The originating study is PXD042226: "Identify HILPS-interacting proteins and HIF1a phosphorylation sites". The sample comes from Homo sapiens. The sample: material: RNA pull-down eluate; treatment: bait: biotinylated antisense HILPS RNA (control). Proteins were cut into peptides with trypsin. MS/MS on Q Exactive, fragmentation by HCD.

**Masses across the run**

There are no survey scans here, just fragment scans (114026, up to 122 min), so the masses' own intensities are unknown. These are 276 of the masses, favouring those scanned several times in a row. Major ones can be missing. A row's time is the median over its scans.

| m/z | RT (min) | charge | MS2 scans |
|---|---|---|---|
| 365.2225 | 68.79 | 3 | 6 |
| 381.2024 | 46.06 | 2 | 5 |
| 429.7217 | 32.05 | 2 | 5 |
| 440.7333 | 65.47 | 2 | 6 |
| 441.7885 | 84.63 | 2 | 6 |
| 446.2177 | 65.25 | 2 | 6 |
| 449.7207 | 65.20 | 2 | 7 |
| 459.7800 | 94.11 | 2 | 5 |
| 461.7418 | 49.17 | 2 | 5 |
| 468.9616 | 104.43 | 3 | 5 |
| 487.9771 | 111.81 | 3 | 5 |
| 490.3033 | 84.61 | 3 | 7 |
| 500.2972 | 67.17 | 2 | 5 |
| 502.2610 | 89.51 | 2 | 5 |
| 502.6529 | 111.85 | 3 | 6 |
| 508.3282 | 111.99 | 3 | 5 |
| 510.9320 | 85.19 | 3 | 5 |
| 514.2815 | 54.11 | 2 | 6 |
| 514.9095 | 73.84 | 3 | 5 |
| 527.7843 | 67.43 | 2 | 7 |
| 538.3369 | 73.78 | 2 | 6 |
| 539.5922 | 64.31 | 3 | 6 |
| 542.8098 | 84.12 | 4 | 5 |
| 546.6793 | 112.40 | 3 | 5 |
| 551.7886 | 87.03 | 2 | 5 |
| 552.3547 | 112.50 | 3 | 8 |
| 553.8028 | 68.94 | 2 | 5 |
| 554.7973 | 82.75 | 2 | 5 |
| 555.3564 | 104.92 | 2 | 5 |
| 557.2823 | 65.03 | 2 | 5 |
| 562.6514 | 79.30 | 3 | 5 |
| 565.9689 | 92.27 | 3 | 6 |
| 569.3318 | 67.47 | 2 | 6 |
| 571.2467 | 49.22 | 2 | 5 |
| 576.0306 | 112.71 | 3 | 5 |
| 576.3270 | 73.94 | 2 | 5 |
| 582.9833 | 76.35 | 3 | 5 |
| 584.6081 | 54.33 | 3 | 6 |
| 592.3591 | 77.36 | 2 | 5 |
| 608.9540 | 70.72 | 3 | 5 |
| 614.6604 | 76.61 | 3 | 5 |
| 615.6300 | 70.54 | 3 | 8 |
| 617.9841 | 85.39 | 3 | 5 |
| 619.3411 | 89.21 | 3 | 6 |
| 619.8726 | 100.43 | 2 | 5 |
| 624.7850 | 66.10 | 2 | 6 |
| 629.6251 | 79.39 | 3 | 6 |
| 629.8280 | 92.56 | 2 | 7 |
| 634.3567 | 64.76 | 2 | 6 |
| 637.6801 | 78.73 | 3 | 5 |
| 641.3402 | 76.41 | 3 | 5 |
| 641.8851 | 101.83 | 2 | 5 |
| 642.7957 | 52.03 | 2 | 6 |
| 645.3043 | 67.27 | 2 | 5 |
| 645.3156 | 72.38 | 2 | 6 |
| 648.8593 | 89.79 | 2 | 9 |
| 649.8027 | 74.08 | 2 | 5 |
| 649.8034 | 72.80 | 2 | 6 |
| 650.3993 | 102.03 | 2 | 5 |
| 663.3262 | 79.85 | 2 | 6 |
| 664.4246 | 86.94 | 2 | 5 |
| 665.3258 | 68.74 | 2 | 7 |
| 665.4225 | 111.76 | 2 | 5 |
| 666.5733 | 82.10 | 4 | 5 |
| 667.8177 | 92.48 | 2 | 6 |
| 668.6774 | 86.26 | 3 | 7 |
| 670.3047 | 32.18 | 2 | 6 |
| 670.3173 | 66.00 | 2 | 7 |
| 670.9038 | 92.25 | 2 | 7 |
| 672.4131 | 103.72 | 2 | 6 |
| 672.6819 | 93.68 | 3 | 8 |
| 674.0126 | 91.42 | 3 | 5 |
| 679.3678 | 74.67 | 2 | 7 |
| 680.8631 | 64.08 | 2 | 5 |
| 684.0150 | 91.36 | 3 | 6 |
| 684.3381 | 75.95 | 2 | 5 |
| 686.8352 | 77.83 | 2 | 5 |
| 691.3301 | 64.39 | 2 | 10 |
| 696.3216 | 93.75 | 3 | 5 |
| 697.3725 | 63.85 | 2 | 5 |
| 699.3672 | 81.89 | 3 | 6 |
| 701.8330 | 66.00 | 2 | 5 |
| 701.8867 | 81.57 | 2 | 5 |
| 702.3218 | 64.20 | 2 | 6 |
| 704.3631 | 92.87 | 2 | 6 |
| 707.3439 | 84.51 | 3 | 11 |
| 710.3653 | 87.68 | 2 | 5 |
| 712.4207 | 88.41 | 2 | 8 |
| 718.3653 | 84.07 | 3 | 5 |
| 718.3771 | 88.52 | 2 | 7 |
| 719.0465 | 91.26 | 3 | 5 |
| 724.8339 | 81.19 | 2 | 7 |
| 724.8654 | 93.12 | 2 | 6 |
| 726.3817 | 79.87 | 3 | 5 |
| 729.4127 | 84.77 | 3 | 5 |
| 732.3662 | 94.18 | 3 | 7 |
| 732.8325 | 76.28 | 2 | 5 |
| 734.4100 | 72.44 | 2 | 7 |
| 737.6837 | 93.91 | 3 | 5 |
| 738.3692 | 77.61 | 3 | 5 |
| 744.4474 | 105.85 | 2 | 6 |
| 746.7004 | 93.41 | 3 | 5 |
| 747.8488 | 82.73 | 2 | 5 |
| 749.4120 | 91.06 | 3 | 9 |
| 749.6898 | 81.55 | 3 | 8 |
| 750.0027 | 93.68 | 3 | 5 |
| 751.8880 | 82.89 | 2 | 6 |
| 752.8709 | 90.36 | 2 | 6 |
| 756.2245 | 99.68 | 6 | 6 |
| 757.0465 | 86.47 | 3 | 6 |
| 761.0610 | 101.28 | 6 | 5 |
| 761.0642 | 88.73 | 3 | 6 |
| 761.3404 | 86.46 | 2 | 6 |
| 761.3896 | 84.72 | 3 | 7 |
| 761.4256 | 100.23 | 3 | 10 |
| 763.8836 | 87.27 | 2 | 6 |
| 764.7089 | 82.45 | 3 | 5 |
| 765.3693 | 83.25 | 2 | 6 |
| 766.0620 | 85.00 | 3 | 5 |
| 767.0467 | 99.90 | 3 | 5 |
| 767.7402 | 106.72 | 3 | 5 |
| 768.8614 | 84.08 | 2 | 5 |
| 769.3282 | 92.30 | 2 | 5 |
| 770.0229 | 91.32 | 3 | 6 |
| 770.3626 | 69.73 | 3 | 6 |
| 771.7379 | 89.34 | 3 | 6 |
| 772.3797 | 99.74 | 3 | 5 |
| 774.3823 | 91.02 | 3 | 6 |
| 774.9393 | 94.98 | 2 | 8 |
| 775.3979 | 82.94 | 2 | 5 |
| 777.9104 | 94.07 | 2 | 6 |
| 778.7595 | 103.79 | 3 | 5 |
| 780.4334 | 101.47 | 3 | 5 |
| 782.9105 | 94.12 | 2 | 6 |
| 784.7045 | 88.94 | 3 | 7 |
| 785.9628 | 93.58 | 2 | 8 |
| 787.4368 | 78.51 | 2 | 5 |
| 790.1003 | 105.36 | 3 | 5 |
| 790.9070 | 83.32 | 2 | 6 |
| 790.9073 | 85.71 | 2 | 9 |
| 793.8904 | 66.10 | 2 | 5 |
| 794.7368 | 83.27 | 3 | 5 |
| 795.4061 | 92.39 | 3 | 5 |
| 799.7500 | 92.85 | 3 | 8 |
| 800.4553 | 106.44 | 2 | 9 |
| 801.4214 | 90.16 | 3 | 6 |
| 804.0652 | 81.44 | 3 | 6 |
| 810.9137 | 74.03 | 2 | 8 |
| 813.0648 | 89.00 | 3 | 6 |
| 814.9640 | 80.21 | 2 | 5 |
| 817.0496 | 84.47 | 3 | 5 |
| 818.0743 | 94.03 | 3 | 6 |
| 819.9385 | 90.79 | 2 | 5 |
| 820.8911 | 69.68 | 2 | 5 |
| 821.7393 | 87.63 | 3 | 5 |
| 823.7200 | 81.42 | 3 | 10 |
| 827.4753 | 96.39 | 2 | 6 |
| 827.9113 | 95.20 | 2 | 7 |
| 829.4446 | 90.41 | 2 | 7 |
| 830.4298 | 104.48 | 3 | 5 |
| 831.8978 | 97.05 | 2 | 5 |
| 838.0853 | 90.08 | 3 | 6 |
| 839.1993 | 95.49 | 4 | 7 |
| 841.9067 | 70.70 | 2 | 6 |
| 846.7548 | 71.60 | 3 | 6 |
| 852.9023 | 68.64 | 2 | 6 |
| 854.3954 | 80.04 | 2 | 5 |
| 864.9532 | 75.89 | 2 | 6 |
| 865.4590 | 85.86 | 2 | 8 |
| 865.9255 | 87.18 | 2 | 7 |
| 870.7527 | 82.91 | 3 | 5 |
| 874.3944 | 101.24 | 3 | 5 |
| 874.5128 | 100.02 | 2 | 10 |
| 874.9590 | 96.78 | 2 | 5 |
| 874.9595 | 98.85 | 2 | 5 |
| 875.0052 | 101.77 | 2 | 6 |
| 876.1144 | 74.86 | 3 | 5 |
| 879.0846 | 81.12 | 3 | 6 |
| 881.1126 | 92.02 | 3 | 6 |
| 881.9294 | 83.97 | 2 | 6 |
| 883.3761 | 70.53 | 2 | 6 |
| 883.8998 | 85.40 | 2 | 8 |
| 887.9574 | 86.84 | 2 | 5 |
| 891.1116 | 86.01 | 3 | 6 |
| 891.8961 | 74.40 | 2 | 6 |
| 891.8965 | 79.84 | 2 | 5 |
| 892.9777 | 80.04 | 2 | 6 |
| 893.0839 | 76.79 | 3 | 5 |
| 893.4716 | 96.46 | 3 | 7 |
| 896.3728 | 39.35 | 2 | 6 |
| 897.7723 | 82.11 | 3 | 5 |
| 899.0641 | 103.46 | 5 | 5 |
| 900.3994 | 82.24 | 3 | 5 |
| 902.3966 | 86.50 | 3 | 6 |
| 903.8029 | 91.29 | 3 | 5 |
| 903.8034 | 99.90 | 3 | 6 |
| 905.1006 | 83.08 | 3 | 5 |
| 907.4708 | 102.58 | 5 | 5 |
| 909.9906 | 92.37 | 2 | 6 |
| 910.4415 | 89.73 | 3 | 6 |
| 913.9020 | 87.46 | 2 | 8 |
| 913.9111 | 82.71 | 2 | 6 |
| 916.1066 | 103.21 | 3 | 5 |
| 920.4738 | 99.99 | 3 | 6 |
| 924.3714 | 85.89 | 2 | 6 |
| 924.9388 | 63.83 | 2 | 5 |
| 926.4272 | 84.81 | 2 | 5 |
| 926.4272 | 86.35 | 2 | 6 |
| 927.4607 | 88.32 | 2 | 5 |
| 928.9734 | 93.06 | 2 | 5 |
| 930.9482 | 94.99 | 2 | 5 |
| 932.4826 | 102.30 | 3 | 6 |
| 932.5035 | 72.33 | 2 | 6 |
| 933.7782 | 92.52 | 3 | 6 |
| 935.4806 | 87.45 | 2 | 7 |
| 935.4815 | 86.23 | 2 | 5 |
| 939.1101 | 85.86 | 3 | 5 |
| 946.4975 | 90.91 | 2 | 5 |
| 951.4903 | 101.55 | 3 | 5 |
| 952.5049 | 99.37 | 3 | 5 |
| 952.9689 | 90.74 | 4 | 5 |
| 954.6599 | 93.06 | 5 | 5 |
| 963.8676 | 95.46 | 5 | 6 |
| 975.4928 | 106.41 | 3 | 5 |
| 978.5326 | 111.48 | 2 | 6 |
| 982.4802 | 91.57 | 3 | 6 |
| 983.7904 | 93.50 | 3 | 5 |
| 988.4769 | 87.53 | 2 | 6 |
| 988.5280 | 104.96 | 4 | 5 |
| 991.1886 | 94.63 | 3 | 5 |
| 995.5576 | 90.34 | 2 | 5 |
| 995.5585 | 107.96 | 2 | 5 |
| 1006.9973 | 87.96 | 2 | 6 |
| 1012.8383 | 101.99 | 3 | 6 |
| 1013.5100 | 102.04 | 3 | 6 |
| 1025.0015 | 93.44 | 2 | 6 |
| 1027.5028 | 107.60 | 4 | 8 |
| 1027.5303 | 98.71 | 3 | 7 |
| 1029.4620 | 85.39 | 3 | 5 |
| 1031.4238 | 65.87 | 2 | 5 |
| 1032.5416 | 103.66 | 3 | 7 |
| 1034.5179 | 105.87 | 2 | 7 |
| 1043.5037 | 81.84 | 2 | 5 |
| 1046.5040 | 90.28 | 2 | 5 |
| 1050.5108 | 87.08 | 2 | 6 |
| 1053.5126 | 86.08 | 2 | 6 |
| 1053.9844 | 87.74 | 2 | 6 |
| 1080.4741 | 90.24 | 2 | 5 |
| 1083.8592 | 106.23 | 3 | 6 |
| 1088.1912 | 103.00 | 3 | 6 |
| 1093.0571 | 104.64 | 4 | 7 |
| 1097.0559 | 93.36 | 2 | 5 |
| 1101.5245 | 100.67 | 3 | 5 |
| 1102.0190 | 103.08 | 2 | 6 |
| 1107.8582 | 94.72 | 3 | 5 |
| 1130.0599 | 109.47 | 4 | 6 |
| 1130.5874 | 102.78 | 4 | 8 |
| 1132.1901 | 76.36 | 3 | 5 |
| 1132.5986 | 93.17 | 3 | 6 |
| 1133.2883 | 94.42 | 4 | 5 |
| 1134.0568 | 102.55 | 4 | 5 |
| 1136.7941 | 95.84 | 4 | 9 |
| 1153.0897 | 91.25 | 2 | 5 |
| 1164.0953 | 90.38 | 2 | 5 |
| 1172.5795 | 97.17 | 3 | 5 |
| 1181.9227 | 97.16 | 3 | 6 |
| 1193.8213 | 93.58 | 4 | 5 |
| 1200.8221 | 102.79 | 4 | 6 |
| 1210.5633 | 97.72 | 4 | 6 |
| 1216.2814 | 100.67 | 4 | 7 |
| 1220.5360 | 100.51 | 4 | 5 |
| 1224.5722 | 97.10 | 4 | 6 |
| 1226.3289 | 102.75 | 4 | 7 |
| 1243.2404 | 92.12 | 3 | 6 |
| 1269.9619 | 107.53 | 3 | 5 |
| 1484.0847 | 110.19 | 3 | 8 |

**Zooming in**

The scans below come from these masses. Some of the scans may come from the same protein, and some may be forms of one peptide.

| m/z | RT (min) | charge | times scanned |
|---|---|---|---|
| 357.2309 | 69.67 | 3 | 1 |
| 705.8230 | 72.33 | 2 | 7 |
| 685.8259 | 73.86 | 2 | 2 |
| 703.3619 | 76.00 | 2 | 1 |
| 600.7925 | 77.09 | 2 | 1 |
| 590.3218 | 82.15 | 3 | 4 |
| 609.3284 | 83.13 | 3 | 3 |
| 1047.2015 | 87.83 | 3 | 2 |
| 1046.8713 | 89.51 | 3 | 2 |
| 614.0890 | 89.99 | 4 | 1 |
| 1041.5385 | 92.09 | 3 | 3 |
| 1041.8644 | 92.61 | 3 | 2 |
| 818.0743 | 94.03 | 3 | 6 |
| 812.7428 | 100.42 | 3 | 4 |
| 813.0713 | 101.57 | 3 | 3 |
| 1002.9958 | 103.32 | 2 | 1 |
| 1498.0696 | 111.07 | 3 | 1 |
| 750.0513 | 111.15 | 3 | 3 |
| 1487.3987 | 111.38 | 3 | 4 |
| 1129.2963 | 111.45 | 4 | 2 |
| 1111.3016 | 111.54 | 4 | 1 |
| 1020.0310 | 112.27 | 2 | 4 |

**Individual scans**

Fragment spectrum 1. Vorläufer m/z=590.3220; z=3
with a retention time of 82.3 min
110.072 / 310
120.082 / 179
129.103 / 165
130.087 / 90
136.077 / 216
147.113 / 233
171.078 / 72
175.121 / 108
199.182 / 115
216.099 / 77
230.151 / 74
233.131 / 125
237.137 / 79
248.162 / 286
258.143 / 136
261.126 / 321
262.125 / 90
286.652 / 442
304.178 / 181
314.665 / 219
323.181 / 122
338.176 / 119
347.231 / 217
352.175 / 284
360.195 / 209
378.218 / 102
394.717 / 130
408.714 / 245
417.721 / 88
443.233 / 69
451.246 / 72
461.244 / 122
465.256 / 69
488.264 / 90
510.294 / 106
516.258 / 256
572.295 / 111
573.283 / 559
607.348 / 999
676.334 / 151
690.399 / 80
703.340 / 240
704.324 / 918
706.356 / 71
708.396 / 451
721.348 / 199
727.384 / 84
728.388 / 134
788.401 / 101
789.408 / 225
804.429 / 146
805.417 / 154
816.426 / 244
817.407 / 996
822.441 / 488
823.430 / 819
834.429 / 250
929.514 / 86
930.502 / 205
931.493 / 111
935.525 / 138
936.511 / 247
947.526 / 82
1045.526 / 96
Plausible peptides:
* QGPLHGMLINTPYVTK, confident, 99%
Explained peaks:
ion	m/z
immonium H	110.072
y1-H2O	129.103
y1-NH3	130.087
immonium Y	136.077
y1	147.113
int NT	216.099
y2-H2O	230.151
int PY-CO	233.131
y2	248.162
b5-H2O(2+)	258.143
int PY	261.126
b6-H2O(2+)	286.652
y5(2+)	304.178
y3	347.231
b7-H2O(2+)	352.175
int PYV	360.195
b4-H2O	378.218
b8-H2O(2+)	408.714
b8(2+)	417.721
int TPYV	461.244
b9-H2O(2+)	465.256
y4	510.294
b5-NH3	516.258
b6-H2O	572.295
b6-NH3	573.283
y5	607.348
b7-H2O	703.340
b7-NH3	704.324
y6	708.396
b7	721.348
y7-H2O	804.429
y7-NH3	805.417
b8-H2O	816.426
b8-NH3	817.407
y7	822.441
b8	834.429
b9-H2O	929.514
y8	935.525
b9	947.526

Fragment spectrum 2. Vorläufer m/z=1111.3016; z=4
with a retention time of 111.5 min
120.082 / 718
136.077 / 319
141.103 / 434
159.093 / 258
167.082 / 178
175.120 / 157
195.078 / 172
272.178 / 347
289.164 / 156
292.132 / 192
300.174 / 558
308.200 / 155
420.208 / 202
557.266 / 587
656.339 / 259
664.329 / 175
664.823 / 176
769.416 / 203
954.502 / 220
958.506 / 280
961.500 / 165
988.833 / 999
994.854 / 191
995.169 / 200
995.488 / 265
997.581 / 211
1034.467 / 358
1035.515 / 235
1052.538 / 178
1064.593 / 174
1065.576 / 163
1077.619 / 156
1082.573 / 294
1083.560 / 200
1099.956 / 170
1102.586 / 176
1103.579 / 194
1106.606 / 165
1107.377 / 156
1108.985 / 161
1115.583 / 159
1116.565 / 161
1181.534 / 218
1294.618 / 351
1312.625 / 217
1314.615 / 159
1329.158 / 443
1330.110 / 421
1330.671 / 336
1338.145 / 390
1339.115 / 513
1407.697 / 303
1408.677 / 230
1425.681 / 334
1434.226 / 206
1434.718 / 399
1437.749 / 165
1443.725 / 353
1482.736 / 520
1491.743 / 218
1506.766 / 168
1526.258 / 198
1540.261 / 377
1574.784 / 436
Plausible peptides: no peptide assigned

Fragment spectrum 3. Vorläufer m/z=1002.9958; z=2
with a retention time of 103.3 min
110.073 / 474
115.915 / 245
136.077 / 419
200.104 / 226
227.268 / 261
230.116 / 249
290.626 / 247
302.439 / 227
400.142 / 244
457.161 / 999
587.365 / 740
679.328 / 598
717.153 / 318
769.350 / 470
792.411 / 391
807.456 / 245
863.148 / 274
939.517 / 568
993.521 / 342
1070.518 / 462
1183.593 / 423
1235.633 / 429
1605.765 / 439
Plausible peptides:
* AQSLGTTYIYDIPEMFR, fairly confident, 90%
Explained peaks:
ion	m/z
immonium Y	136.077
b2	200.104
y5	679.328
y6	792.411
y8	1070.518
y9	1183.593
y13	1605.765

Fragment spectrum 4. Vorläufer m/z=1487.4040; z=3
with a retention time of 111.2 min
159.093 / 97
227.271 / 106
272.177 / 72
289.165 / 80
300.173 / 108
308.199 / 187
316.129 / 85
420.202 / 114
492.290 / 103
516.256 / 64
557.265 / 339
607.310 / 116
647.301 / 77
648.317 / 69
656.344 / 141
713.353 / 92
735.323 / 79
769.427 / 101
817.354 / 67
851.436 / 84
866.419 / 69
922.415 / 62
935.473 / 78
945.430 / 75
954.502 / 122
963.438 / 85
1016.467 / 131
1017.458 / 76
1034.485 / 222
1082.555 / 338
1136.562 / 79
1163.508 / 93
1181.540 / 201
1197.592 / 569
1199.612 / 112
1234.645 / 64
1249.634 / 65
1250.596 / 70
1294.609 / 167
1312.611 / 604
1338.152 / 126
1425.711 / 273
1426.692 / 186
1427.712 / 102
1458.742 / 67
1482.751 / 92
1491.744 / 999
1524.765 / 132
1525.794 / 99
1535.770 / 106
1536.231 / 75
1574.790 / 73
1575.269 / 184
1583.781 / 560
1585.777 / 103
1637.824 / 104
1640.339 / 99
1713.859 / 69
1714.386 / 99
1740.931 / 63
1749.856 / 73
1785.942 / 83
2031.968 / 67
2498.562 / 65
Plausible peptides:
* LWESMSTQAFLPSPPLPSDMLTYTELVLDDQGQLVHMNR, fairly confident, 90%
Explained peaks:
ion	m/z
immonium W	159.093
a2	272.177
y2	289.165
b2	300.173
int PPL	308.199
int WE	316.129
y3	420.202
b4	516.256
y4	557.265
int PPLPSD	607.310
b5	647.301
y5	656.344
y12(2+)	713.353
y6	769.427
b7-H2O	817.354
b8-H2O	945.430
y8	954.502
b8	963.438
b9-H2O	1016.467
b9-NH3	1017.458
b9	1034.485
y9	1082.555
b10-H2O	1163.508
b10	1181.540
y10	1197.592
b11	1294.609
y11	1312.611
y23(2+)	1338.152
y12	1425.711
y26-H2O(2+)	1482.751
y26(2+)	1491.744
y13	1524.765
y28-H2O(2+)	1574.790
y28-NH3(2+)	1575.269
y28(2+)	1583.781
y14	1637.824
y29(2+)	1640.339
y30(2+)	1713.859
y15-NH3	1749.856

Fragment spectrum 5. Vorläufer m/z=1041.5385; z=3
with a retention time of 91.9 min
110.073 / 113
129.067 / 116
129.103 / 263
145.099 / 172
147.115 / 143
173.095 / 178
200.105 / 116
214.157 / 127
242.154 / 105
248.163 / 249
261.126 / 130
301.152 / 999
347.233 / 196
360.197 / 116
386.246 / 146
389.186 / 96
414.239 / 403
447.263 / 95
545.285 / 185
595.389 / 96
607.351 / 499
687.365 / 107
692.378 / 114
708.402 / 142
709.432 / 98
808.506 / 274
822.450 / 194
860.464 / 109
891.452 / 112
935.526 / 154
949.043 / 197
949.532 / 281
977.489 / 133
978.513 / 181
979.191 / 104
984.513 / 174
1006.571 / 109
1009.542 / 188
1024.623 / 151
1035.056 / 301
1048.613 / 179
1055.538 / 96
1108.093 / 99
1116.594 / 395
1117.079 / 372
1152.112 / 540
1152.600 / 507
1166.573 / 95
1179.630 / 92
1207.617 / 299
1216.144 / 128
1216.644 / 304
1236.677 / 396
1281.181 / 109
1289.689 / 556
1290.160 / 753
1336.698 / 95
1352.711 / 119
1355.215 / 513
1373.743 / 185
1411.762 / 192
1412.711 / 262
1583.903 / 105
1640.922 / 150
Relative to scan 1, this peptide measures about 1353.65 Da heavier. Shared peaks include that scan's y1, y2, y3, y5, y6, y7 and y8.
Plausible peptides:
* TAQIMFQAYGDKQGPLHGMLINTPYVTK, confident, 99%
Explained peaks:
ion	m/z
immonium H	110.073
y1-H2O	129.103
a2	145.099
y1	147.115
b2	173.095
int AQ	200.105
int QI-CO	214.157
int QI	242.154
y2	248.163
int PY	261.126
b3	301.152
y3	347.233
int PYV	360.197
a4	386.246
b4	414.239
b5	545.285
y5	607.351
y12(2+)	687.365
y6	708.402
y7	822.450
b8	891.452
y8	935.526
y17(2+)	949.043
y19(2+)	1035.056
y9	1048.613
y20-NH3(2+)	1108.093
y20(2+)	1116.594
y21(2+)	1152.112
y22-NH3(2+)	1207.617
y22(2+)	1216.144
y22(2+) M+1	1216.644
y11	1236.677
y23-NH3(2+)	1281.181
y23(2+)	1289.689
y24(2+)	1355.215
y12	1373.743
y25(2+)	1411.762
y14	1583.903
y15	1640.922

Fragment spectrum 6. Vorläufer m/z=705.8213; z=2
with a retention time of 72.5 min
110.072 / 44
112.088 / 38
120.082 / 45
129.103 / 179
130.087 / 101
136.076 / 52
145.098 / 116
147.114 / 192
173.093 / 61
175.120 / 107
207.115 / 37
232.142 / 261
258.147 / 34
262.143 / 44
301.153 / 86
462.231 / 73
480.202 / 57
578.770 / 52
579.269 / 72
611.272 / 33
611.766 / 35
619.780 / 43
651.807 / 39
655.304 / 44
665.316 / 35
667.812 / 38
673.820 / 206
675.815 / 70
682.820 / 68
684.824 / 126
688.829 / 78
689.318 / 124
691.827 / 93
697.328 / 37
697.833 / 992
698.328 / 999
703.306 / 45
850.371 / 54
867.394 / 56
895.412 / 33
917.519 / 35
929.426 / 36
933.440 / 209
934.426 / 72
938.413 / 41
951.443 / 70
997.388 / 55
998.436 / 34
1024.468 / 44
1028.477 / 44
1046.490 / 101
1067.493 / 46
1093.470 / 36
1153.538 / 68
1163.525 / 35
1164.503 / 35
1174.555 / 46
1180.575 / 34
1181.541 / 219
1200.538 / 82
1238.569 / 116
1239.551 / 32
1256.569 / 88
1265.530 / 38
Plausible peptides: unassigned

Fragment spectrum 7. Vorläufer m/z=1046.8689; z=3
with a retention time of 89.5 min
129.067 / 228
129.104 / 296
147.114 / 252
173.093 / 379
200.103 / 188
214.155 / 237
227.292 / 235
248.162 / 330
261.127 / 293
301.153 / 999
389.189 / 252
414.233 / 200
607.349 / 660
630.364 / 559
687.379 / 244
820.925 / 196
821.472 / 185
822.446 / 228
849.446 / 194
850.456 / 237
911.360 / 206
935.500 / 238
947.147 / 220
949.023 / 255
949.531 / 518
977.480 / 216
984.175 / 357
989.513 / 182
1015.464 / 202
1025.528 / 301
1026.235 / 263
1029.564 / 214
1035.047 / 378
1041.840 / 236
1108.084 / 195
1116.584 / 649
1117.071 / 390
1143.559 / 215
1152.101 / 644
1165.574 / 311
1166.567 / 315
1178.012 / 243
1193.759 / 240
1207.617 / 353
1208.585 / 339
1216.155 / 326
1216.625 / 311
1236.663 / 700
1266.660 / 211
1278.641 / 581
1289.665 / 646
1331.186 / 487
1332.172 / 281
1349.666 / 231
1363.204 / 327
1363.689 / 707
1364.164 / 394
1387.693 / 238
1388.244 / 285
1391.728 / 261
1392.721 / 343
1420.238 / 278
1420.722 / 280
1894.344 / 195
Relative to scan 5, this peptide measures about 15.99 Da heavier. Recurring here: that scan's y7, y11, y12(2+), y17(2+), y19(2+), y20(2+), y21(2+) and y23(2+). Moved by the same mass, divided by the ion's charge: scan 5's y24(2+) to 1363.204.
Plausible peptides:
* TAQIM(ox)FQAYGDKQGPLHGMLINTPYVTK, confident, 99%
Explained peaks:
ion	m/z
y1-H2O	129.104
y1	147.114
b2	173.093
y2	248.162
b3	301.153
int QIM(ox)	389.189
b4	414.233
y5	607.349
y12(2+)	687.379
y7	822.446
y17(2+)	949.023
y17(2+) M+1	949.531
y26(3+)	989.513
y19(2+)	1035.047
y20-NH3(2+)	1108.084
y20(2+)	1116.584
y21(2+)	1152.101
y22-NH3(2+)	1207.617
y11	1236.663
y23(2+)	1289.665
y24-CH4SO(2+)	1331.186
y24(2+)	1363.204
b25-H2O(2+)	1387.693

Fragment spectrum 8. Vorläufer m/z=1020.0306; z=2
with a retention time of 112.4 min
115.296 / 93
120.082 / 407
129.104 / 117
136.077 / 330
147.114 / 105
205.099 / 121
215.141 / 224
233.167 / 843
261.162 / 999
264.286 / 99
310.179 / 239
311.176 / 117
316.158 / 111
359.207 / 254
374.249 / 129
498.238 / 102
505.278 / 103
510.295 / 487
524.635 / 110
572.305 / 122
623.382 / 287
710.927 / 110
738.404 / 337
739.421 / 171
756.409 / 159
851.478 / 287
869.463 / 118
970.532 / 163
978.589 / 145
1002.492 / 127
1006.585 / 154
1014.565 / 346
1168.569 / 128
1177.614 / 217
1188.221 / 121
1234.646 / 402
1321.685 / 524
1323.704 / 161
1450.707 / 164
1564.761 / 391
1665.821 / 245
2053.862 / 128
Plausible peptides:
* LFLTNESGYYLDISLYK, tentative, 50%
* LFITNESGYYLDISLYK, tentative, 50%
The sequence fits with Ile and with Leu.
Explained peaks under the best match:
ion	m/z
immonium F	120.082
y1-H2O	129.104
immonium Y	136.077
y1	147.114
int LT	215.141
a2	233.167
b2	261.162
y2	310.179
b3	374.249
y4	510.295
b5-NH3	572.305
y5	623.382
y6	738.404
y7	851.478
y8	1014.565
y9	1177.614
y10	1234.646
y11	1321.685
y12	1450.707
y13	1564.761
y14	1665.821

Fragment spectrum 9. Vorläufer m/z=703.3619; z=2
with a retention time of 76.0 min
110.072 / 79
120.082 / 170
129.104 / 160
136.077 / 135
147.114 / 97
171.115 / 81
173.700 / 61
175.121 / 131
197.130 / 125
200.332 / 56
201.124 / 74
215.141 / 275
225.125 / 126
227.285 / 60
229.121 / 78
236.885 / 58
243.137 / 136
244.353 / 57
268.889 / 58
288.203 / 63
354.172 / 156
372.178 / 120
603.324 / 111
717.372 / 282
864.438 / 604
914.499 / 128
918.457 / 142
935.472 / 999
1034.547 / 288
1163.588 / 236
Plausible peptides:
* ELEVAFNNTNVR, confident, 99%
Explained peaks:
ion	m/z
immonium F	120.082
int VA	171.115
y1	175.121
int EV-CO	201.124
a2	215.141
b2-H2O	225.125
int EV	229.121
b2	243.137
b3-H2O	354.172
b3	372.178
y5	603.324
y6	717.372
y7	864.438
y8-NH3	918.457
y8	935.472
y9	1034.547
y10	1163.588

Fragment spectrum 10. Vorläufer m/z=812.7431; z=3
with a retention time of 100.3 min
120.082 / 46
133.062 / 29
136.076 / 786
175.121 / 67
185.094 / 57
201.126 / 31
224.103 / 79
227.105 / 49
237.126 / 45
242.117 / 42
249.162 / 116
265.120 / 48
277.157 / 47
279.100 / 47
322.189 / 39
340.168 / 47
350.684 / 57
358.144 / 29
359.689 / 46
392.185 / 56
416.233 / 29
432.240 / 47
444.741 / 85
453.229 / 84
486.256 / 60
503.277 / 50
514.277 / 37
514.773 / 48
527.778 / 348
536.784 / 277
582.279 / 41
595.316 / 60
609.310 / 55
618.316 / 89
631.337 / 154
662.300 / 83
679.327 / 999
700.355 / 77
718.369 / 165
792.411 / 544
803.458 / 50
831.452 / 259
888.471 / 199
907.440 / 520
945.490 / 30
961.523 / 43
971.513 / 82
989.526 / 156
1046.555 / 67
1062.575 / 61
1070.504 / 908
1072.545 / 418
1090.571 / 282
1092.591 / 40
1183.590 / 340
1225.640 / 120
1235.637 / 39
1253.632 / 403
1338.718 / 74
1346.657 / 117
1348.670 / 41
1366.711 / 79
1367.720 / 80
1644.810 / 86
Relative to scan 3, the neutral mass is about 431.23 Da heavier. Shared peaks include scan 3's y5, y6, y8 and y9. Moved by the same mass: that scan's b2 to 631.337 (b5 here).
Plausible peptides:
* RFQAQSLGTTYIYDIPEMFR, confident, 99%
Explained peaks:
ion	m/z
immonium F	120.082
immonium Y	136.076
y1	175.121
int SL	201.126
int PE	227.105
int TY-CO	237.126
int YI-CO	249.162
int TY	265.120
int YI	277.157
int YD	279.100
y2	322.189
y5(2+)	340.168
b6-H2O(2+)	350.684
int PEM	358.144
b6(2+)	359.689
int IYD	392.185
b7(2+)	416.233
b3	432.240
b8(2+)	444.741
y3	453.229
b4-NH3	486.256
b4	503.277
b10-H2O(2+)	536.784
y4	582.279
b11-H2O(2+)	618.316
b5	631.337
y5-NH3	662.300
y5	679.327
b6-H2O	700.355
b6	718.369
y6	792.411
a7	803.458
b7	831.452
b8	888.471
y7	907.440
a9	961.523
b9-H2O	971.513
b9	989.526
a10	1062.575
y8	1070.504
b10	1090.571
y9	1183.590
a11	1225.640
b11-H2O	1235.637
b11	1253.632
a12	1338.718
y10	1346.657
b12	1366.711
b12 M+1	1367.720
b14	1644.810

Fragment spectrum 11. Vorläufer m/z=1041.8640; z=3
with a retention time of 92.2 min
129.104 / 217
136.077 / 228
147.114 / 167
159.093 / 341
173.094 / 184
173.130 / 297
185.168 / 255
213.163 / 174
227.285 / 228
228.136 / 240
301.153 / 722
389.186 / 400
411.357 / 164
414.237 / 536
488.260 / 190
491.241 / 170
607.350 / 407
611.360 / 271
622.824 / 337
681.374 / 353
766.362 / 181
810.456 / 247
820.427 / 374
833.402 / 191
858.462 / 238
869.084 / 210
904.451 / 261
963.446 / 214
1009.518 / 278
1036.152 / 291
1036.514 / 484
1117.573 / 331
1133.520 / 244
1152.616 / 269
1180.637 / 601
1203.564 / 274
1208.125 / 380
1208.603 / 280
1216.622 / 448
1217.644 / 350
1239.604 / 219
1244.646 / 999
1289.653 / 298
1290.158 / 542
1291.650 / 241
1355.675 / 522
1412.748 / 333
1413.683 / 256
Plausible peptides:
* TAQIMFQAYGDKQGPLHGMLIN(deam)TPYVTK, tentative, 40%
* TAQIMFQAYGDKQ(deam)GPLHGMLINTPYVTK, doubtful, 25%
* TAQIMFQ(deam)AYGDKQGPLHGMLINTPYVTK, doubtful, 10%
These differ only in where the modification sits.
Explained peaks under the best match:
ion	m/z
y1-H2O	129.104
immonium Y	136.077
y1	147.114
b2	173.094
b3	301.153
b4	414.237
y5	607.350
y10	1180.637
y22-NH3(2+)	1208.125
b22(2+)	1208.603
y22(2+)	1216.622
y23(2+)	1290.158
y24(2+)	1355.675

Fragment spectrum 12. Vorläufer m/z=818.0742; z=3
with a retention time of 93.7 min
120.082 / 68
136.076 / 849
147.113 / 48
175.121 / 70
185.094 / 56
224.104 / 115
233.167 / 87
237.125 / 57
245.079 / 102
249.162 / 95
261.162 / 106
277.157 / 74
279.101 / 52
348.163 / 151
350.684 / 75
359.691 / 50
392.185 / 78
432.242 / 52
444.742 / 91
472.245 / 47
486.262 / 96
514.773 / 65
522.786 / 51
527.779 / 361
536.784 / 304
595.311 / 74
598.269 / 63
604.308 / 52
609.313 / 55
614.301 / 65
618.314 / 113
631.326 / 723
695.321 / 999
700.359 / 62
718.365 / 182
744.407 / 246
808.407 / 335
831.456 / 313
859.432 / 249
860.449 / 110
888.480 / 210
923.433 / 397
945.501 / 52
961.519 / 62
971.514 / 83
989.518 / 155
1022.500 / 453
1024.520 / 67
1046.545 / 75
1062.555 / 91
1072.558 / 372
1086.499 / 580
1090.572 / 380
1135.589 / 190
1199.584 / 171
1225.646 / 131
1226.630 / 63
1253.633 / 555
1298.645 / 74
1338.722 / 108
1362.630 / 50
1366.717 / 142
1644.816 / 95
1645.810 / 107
Against scan 10, the neutral mass is about 15.99 Da heavier. Recurring here: scan 10's b8, b8(2+), b9, b10, b11, b12, b14 and y1. Moved by the same mass, divided by the ion's charge: that scan's y4 to 598.269, y5 to 695.321, y5(2+) to 348.163, y6 to 808.407, y7 to 923.433.
Plausible peptides:
* RFQAQSLGTTYIYDIPEM(ox)FR, confident, 99%
Explained peaks:
ion	m/z
immonium F	120.082
immonium Y	136.076
y1	175.121
int YI-CO	249.162
int YI	277.157
int YD	279.101
y5(2+)	348.163
b6-H2O(2+)	350.684
b6(2+)	359.691
int IYD	392.185
b3	432.242
b8(2+)	444.742
b9-H2O(2+)	486.262
b10-H2O(2+)	536.784
y4	598.269
b5-NH3	614.301
b11-H2O(2+)	618.314
b5	631.326
y5	695.321
b6-H2O	700.359
b6	718.365
y6-CH4SO	744.407
y6	808.407
b7	831.456
y14-NH3(2+)	859.432
b8	888.480
y7	923.433
b9-H2O	971.514
b9	989.518
y8-CH4SO	1022.500
b10-H2O	1072.558
y8	1086.499
b10	1090.572
y9-CH4SO	1135.589
y9	1199.584
a11	1225.646
b11	1253.633
y10-CH4SO	1298.645
a12	1338.722
y10	1362.630
b12	1366.717
b14	1644.816
b14 M+1	1645.810

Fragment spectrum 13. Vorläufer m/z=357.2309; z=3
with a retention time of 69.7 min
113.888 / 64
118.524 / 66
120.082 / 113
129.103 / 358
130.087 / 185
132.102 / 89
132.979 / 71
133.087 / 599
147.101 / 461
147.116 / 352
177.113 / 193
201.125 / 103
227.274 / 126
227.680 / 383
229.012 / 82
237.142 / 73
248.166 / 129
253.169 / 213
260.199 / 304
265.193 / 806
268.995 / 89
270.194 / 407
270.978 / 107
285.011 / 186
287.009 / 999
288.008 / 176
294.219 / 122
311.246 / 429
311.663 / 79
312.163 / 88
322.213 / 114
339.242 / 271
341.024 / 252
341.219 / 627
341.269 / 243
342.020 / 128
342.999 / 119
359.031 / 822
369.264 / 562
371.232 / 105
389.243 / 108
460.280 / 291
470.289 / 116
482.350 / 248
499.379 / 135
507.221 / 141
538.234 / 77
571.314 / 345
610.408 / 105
Plausible peptides:
* LRVLQAELK, confident, 99%
Explained peaks:
ion	m/z
y1-H2O	129.103
y1-NH3	130.087
y1	147.116
b2-NH3	253.169
y2	260.199
b2	270.194
int VLQ	341.219
a3	341.269
b3	369.264
y3-H2O	371.232
y3	389.243
y4	460.280
y8-NH3(2+)	470.289
b4	482.350
y5-NH3	571.314
b5	610.408

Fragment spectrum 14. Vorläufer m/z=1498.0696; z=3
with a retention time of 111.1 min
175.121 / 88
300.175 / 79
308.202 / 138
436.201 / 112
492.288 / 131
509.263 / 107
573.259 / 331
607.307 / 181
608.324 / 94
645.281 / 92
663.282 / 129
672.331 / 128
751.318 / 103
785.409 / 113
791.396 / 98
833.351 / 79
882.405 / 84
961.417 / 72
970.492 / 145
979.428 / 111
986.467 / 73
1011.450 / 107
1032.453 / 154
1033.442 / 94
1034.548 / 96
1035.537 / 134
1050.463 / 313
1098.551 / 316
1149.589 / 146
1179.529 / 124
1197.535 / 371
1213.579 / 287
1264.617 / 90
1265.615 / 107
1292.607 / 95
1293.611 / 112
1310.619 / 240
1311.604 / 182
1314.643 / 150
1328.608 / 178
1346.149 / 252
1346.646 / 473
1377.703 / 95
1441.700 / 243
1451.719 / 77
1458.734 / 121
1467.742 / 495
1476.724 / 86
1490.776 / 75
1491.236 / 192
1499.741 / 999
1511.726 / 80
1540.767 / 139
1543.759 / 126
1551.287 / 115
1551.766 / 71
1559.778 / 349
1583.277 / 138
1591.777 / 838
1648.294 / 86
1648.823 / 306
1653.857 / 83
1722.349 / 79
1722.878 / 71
Plausible peptides:
* LWESM(ox)STQAFLPSPPLPSDMLTYTELVLDDQGQLVHM(ox)NR, confident, 99%
Explained peaks:
ion	m/z
y1	175.121
b2	300.175
int PPL	308.202
y3	436.201
int PSPPL	492.288
y4-CH4SO	509.263
y4	573.259
y10(2+)	607.307
b5-H2O	645.281
b5	663.282
y5	672.331
y6	785.409
b7-H2O	833.351
b8-H2O	961.417
y8	970.492
b8	979.428
b9-CH4SO	986.467
b9-H2O	1032.453
b9-NH3	1033.442
b9	1050.463
y9	1098.551
y10-CH4SO	1149.589
b10-H2O	1179.529
b10	1197.535
y10	1213.579
y11-CH4SO	1264.617
y11-CH4SO M+1	1265.615
b11-H2O	1292.607
b11-NH3	1293.611
b11	1310.619
y11-NH3	1311.604
y11	1328.608
y23(2+)	1346.149
y23(2+) M+1	1346.646
y12-CH4SO	1377.703
y12	1441.700
y26-CH4SO(2+)	1467.742
p-CH4SO(3+)	1476.724
y26-NH3(2+)	1491.236
y26(2+)	1499.741
y13	1540.767
y28-NH3(2+)	1583.277
b14	1591.777
y14	1653.857

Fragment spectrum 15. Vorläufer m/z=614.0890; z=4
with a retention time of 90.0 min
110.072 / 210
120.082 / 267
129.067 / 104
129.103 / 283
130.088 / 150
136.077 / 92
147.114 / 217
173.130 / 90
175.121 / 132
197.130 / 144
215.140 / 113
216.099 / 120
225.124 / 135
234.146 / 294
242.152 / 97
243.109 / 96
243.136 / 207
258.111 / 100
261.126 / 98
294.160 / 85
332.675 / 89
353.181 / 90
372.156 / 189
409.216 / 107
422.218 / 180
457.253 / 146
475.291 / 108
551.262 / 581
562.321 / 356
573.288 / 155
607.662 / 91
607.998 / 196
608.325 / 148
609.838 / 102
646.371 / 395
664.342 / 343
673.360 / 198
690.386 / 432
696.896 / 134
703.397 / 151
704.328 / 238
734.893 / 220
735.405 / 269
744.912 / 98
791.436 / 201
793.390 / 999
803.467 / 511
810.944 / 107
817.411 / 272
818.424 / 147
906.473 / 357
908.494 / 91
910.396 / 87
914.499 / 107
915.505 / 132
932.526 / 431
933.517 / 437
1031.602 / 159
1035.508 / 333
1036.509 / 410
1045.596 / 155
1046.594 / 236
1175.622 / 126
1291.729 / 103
Relative to scan 1, the neutral mass is about 684.38 Da heavier. Shared peaks include scan 1's y1. Moved by the same mass, divided by the ion's charge: that scan's y5 to 1291.729 (y11 here), y5(2+) to 646.371 (y11(2+) here).
Plausible peptides:
* QGPLHGMLINTPYVTKDLLQSK, fairly confident, 90%
Explained peaks:
ion	m/z
immonium H	110.072
y1-H2O	129.103
y1-NH3	130.088
immonium Y	136.077
y1	147.114
y2	234.146
y4	475.291
b6-NH3	573.288
p-NH3(4+)	609.838
y11(2+)	646.371
y12(2+)	696.896
y6	703.397
b7-NH3	704.328
y13-H2O(2+)	744.912
b8-NH3	817.411
y16(2+)	932.526
y11	1291.729

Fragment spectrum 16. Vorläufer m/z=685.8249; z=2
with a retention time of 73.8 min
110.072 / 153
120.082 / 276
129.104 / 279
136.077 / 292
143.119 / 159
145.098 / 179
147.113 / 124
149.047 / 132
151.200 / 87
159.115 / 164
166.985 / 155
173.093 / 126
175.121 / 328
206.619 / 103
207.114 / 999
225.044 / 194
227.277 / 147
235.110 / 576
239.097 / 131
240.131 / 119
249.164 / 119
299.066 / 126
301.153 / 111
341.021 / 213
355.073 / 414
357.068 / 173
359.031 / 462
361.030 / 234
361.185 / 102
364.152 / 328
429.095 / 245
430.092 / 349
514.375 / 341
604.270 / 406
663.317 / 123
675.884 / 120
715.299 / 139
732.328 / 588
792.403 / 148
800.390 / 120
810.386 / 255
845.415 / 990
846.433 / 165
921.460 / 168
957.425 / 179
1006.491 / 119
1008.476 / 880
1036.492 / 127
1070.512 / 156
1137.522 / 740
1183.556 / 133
Plausible peptides:
* TAQIM(ox)FQAYGD(-h2o)K, doubtful, 35%
Explained peaks:
ion	m/z
immonium F	120.082
y1-H2O	129.104
immonium Y	136.077
a2	145.098
y1	147.113
b2	173.093
b3	301.153
y6	663.317
y7	810.386
y8	957.425
b9	1070.512

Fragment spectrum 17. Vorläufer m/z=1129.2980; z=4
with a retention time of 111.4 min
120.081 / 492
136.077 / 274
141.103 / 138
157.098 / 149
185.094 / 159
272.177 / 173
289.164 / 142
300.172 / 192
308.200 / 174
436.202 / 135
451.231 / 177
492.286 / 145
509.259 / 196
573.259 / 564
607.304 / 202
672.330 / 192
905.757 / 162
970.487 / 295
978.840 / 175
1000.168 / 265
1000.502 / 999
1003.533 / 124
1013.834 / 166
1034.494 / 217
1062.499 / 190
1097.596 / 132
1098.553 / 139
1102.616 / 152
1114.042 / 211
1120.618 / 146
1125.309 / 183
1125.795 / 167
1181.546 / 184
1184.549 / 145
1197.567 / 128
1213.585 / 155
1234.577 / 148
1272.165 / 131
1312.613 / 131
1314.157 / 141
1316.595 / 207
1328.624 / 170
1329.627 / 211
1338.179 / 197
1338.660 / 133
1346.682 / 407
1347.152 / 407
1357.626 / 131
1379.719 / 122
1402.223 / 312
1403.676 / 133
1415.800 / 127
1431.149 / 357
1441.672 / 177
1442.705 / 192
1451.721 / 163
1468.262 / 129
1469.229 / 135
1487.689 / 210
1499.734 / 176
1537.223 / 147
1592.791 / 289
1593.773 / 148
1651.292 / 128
Plausible peptides:
* LWESMSTQAFLPSPPLPSDMLTYTELVLDDQGQLVHM(ox)NR and a potassium ion in place of a proton (+37.956 Da), position not fixed by the fragments, tentative, 40%
Explained peaks:
ion	m/z
immonium F	120.081
immonium Y	136.077
a2	272.177
y2	289.164
b2	300.172
int PPL	308.200
y3	436.202
int PSPPL	492.286
y4-CH4SO	509.259
y4	573.259
y10(2+)	607.304
y5	672.330
y8	970.487
y9	1098.553
b10	1181.546
y31(3+)	1184.549
y10	1213.585
y22(2+)	1316.595
y11	1328.624
y11 M+1	1329.627
y12	1441.672

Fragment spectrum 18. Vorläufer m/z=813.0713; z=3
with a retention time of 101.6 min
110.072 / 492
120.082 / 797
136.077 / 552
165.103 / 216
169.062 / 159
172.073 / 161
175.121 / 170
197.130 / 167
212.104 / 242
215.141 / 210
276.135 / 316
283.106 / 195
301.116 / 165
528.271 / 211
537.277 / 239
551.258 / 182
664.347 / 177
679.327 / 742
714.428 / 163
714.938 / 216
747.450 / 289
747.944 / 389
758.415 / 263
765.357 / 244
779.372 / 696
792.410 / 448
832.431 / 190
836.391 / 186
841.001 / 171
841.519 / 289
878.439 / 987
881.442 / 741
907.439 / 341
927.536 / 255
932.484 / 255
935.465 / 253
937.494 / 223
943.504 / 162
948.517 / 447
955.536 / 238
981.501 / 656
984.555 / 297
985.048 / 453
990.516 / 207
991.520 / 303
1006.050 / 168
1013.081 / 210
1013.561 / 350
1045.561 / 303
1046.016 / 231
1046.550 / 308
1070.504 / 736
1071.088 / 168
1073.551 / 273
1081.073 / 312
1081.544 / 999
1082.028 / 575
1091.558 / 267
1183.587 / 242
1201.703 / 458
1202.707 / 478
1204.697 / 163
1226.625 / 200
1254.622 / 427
Plausible peptides:
* RFQ(deam)AQSLGTTYIYDIPEMFR, tentative, 45%
* RFQAQ(deam)SLGTTYIYDIPEMFR, tentative, 40%
These differ only in where the modification sits.
Explained peaks under the best match:
ion	m/z
immonium F	120.082
immonium Y	136.077
y1	175.121
b10-H2O(2+)	537.277
y5	679.327
y6	792.410
b7	832.431
y7	907.439
b9	990.516
y8	1070.504
b10-H2O	1073.551
b10	1091.558
y9	1183.587
a11	1226.625
b11	1254.622

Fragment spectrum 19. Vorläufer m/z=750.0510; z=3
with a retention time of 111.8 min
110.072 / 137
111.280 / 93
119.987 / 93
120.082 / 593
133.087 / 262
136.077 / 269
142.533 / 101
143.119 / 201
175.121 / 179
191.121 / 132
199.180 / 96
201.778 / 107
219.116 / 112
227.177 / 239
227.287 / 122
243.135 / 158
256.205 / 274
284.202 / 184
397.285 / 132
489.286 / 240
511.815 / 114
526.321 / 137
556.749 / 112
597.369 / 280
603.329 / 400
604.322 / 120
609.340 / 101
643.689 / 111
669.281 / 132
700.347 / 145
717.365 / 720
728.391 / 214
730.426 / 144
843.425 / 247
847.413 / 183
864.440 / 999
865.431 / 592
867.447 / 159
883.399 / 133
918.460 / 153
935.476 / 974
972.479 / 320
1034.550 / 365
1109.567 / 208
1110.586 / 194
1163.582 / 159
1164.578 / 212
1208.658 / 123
Relative to scan 9, the neutral mass is about 842.42 Da heavier. Recurring here: that scan's y1, y5, y6, y7, y8, y9 and y10.
Plausible peptides:
* (cam)-LLLEAMDELEVAFNNTNVR, leaning, 65%
Explained peaks:
ion	m/z
immonium F	120.082
a1	143.119
y1	175.121
int AF-CO	191.121
int LL-CO	199.180
int AF	219.116
int LL	227.177
int LE	243.135
a2	256.205
b2	284.202
b3	397.285
y4	489.286
b4	526.321
b5	597.369
y5	603.329
y6-NH3	700.347
y6	717.365
b6	728.391
b7	843.425
y7-NH3	847.413
y7	864.440
y8-NH3	918.460
y8	935.476
b8	972.479
y9	1034.550
y10	1163.582
y10 M+1	1164.578

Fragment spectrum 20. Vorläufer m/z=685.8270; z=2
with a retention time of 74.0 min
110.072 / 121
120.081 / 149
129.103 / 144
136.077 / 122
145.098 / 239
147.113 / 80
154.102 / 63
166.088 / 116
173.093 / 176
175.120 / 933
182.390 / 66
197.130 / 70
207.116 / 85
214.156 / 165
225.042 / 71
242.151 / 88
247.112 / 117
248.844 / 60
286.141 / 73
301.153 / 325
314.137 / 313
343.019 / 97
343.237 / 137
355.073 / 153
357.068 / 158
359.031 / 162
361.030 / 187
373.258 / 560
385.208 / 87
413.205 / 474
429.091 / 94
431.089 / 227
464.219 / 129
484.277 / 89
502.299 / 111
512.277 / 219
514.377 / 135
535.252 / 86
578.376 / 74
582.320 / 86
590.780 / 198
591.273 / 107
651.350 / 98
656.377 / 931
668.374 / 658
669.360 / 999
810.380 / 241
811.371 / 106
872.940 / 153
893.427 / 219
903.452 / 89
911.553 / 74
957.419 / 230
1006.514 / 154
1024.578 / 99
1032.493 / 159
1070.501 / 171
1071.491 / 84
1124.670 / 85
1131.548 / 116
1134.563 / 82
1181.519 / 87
Relative to scan 7, this peptide measures about 1767.95 Da lighter. The peaks in common include that scan's b2, b3 and y1.
Plausible peptides:
* TAQIM(ox)FQAYGD(-h2o)K, fairly confident, 85%
Explained peaks:
ion	m/z
immonium F	120.081
y1-H2O	129.103
immonium Y	136.077
a2	145.098
y1	147.113
b2	173.093
b3	301.153
y4	464.219
y5	535.252
y10-H2O(2+)	590.780
y10-NH3(2+)	591.273
y7	810.380
y8	957.419
b9	1070.501
y10-CH4SO	1134.563

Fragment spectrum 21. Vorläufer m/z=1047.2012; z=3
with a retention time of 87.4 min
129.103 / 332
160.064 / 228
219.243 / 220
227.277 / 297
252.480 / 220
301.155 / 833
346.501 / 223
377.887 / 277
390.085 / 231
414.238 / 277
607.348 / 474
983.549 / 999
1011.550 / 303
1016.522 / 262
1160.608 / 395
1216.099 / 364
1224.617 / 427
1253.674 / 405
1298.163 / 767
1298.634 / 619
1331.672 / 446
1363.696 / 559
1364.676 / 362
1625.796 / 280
Plausible peptides:
* TAQIMFQAYGDKQGPLHGM(ox)LIN(deam)TPYVTK, tentative, 50%
Explained peaks:
ion	m/z
y1-H2O	129.103
b3	301.155
b4	414.238
y5	607.348
y21(2+)	1160.608
y22-NH3(2+)	1216.099
y22(2+)	1224.617
y11	1253.674
y23(2+)	1298.163
y24(2+)	1363.696

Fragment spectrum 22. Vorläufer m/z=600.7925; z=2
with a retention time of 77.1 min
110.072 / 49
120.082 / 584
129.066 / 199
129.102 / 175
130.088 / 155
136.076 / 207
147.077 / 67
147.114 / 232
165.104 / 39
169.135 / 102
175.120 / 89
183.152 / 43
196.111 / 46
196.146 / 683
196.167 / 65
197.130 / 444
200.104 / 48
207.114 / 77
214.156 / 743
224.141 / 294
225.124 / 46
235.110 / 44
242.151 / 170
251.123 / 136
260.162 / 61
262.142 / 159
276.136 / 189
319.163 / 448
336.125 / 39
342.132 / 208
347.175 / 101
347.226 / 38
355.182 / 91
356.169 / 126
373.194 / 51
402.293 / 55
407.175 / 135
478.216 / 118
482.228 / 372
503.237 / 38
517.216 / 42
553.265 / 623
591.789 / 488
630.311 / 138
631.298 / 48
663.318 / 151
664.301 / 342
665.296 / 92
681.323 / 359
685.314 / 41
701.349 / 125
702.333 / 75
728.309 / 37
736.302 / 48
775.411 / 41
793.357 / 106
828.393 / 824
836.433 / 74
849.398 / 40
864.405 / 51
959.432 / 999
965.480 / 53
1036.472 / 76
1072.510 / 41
Plausible peptides:
* QIMFQAYGDK, confident, 99%
Explained peaks:
ion	m/z
immonium F	120.082
y1-H2O	129.102
y1-NH3	130.088
immonium Y	136.076
y1	147.114
int QA	200.104
int AY-CO	207.114
a2	214.156
b2-H2O	224.141
b2-NH3	225.124
int AY	235.110
b2	242.151
y2	262.142
int FQ	276.136
y3	319.163
int FQA	347.175
b3-H2O	355.182
b3-NH3	356.169
b3	373.194
int MFQ	407.175
int MFQA	478.216
y4	482.228
b4-NH3	503.237
y5	553.265
p-H2O(2+)	591.789
b5-H2O	630.311
b5-NH3	631.298
y6-H2O	663.318
y6-NH3	664.301
y6	681.323
b6-H2O	701.349
b6-NH3	702.333
y7	828.393
b7-H2O	864.405
y8	959.432
y9	1072.510

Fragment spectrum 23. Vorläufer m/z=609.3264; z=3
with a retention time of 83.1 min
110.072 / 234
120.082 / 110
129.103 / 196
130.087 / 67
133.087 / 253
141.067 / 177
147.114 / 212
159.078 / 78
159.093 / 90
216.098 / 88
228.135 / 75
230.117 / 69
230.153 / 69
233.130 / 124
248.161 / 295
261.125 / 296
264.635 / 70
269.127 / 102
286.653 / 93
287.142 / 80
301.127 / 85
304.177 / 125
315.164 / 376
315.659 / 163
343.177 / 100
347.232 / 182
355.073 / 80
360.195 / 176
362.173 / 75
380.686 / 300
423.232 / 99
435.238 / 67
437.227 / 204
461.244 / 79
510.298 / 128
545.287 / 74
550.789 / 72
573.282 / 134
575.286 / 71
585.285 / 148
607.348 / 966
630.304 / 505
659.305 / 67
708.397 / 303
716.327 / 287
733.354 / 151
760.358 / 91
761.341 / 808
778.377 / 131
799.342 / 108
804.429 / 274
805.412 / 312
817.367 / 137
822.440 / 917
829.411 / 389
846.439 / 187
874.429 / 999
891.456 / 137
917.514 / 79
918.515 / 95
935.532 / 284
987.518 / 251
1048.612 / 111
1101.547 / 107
Plausible peptides:
* QGPLH(cam)GMLINTPYVTK, doubtful, 30%
* (cam)-QGPLHGMLINTPYVTK, doubtful, 10%
These differ only in where the modification sits.
Explained peaks under the best match:
ion	m/z
immonium H	110.072
y1-H2O	129.103
y1-NH3	130.087
y1	147.114
int NT	216.098
int IN	228.135
y2-H2O	230.153
int PY-CO	233.130
y2	248.161
int PY	261.125
b5-H2O(2+)	286.653
b5-NH3(2+)	287.142
y5(2+)	304.177
b6-H2O(2+)	315.164
b6-NH3(2+)	315.659
y3	347.232
int PYV	360.195
int TPY	362.173
b7-H2O(2+)	380.686
b8-H2O(2+)	437.227
int TPYV	461.244
y4	510.298
b10-H2O(2+)	550.789
b5-NH3	573.282
y5	607.348
b6-NH3	630.304
y6	708.397
b7-H2O	760.358
b7-NH3	761.341
b7	778.377
y7-H2O	804.429
y7-NH3	805.412
y7	822.440
b8-NH3	874.429
b8	891.456
y8-H2O	917.514
y8	935.532
b9-NH3	987.518
y9	1048.612
b10-NH3	1101.547

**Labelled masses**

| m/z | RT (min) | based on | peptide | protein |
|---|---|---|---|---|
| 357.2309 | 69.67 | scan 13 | LRVLQAELK | ACACA |
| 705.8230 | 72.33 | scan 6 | not assigned | - |
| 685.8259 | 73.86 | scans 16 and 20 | TAQIM(ox)FQAYGD(-h2o)K | ACACA |
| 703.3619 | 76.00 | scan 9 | ELEVAFNNTNVR | ACACA |
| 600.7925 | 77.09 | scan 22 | QIMFQAYGDK | ACACA |
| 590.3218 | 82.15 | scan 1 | QGPLHGMLINTPYVTK | ACACA |
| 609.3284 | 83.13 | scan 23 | QGPLH(cam)GMLINTPYVTK (only a guess) | ACACA, if the peptide is right |
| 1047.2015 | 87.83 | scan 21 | TAQIMFQAYGDKQGPLHGM(ox)LIN(deam)TPYVTK (only a guess) | ACACA, if the peptide is right |
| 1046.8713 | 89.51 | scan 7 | TAQIM(ox)FQAYGDKQGPLHGMLINTPYVTK | ACACA |
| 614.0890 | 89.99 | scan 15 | QGPLHGMLINTPYVTKDLLQSK | ACACA |
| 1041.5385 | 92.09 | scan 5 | TAQIMFQAYGDKQGPLHGMLINTPYVTK | ACACA |
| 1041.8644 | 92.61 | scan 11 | TAQIMFQAYGDKQGPLHGMLIN(deam)TPYVTK (only a guess) | ACACA, if the peptide is right |
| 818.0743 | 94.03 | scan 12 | RFQAQSLGTTYIYDIPEM(ox)FR | ACACA |
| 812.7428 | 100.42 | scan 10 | RFQAQSLGTTYIYDIPEMFR | ACACA |
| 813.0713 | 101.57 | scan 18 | RFQ(deam)AQSLGTTYIYDIPEMFR (site uncertain) | ACACA |
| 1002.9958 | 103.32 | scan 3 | AQSLGTTYIYDIPEMFR | ACACA |
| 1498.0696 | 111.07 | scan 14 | LWESM(ox)STQAFLPSPPLPSDMLTYTELVLDDQGQLVHM(ox)NR | ACACA |
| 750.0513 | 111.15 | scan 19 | (cam)-LLLEAMDELEVAFNNTNVR (uncertain) | ACACA, if the peptide is right |
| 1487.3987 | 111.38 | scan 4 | LWESMSTQAFLPSPPLPSDMLTYTELVLDDQGQLVHMNR | ACACA |
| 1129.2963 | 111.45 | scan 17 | LWESMSTQAFLPSPPLPSDMLTYTELVLDDQGQLVHM(ox)NR + a potassium ion in place of a proton (+37.956 Da) (site open) (only a guess) | ACACA, if the peptide is right |
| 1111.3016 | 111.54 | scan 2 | not assigned | - |
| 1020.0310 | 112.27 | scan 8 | LFLTNESGYYLDISLYK (I or L uncertain) | ACACA (or a close relative) |

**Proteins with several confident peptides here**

- Scans 1, 3, 4, 5, 7, 8, 9, 10, 12, 13, 14, 15, 18, 20 and 22: 11 peptides of Acetyl-CoA carboxylase 1 (ACACA, Q13085). These scans cover residues 1456-1467, 1506-1514, 1530-1546, 1553-1606 and 1612-1650 of its 2346 residues. 1 of the peptides could also come from a close relative. Scans 11, 16, 17, 19, 21 and 23 may belong here too.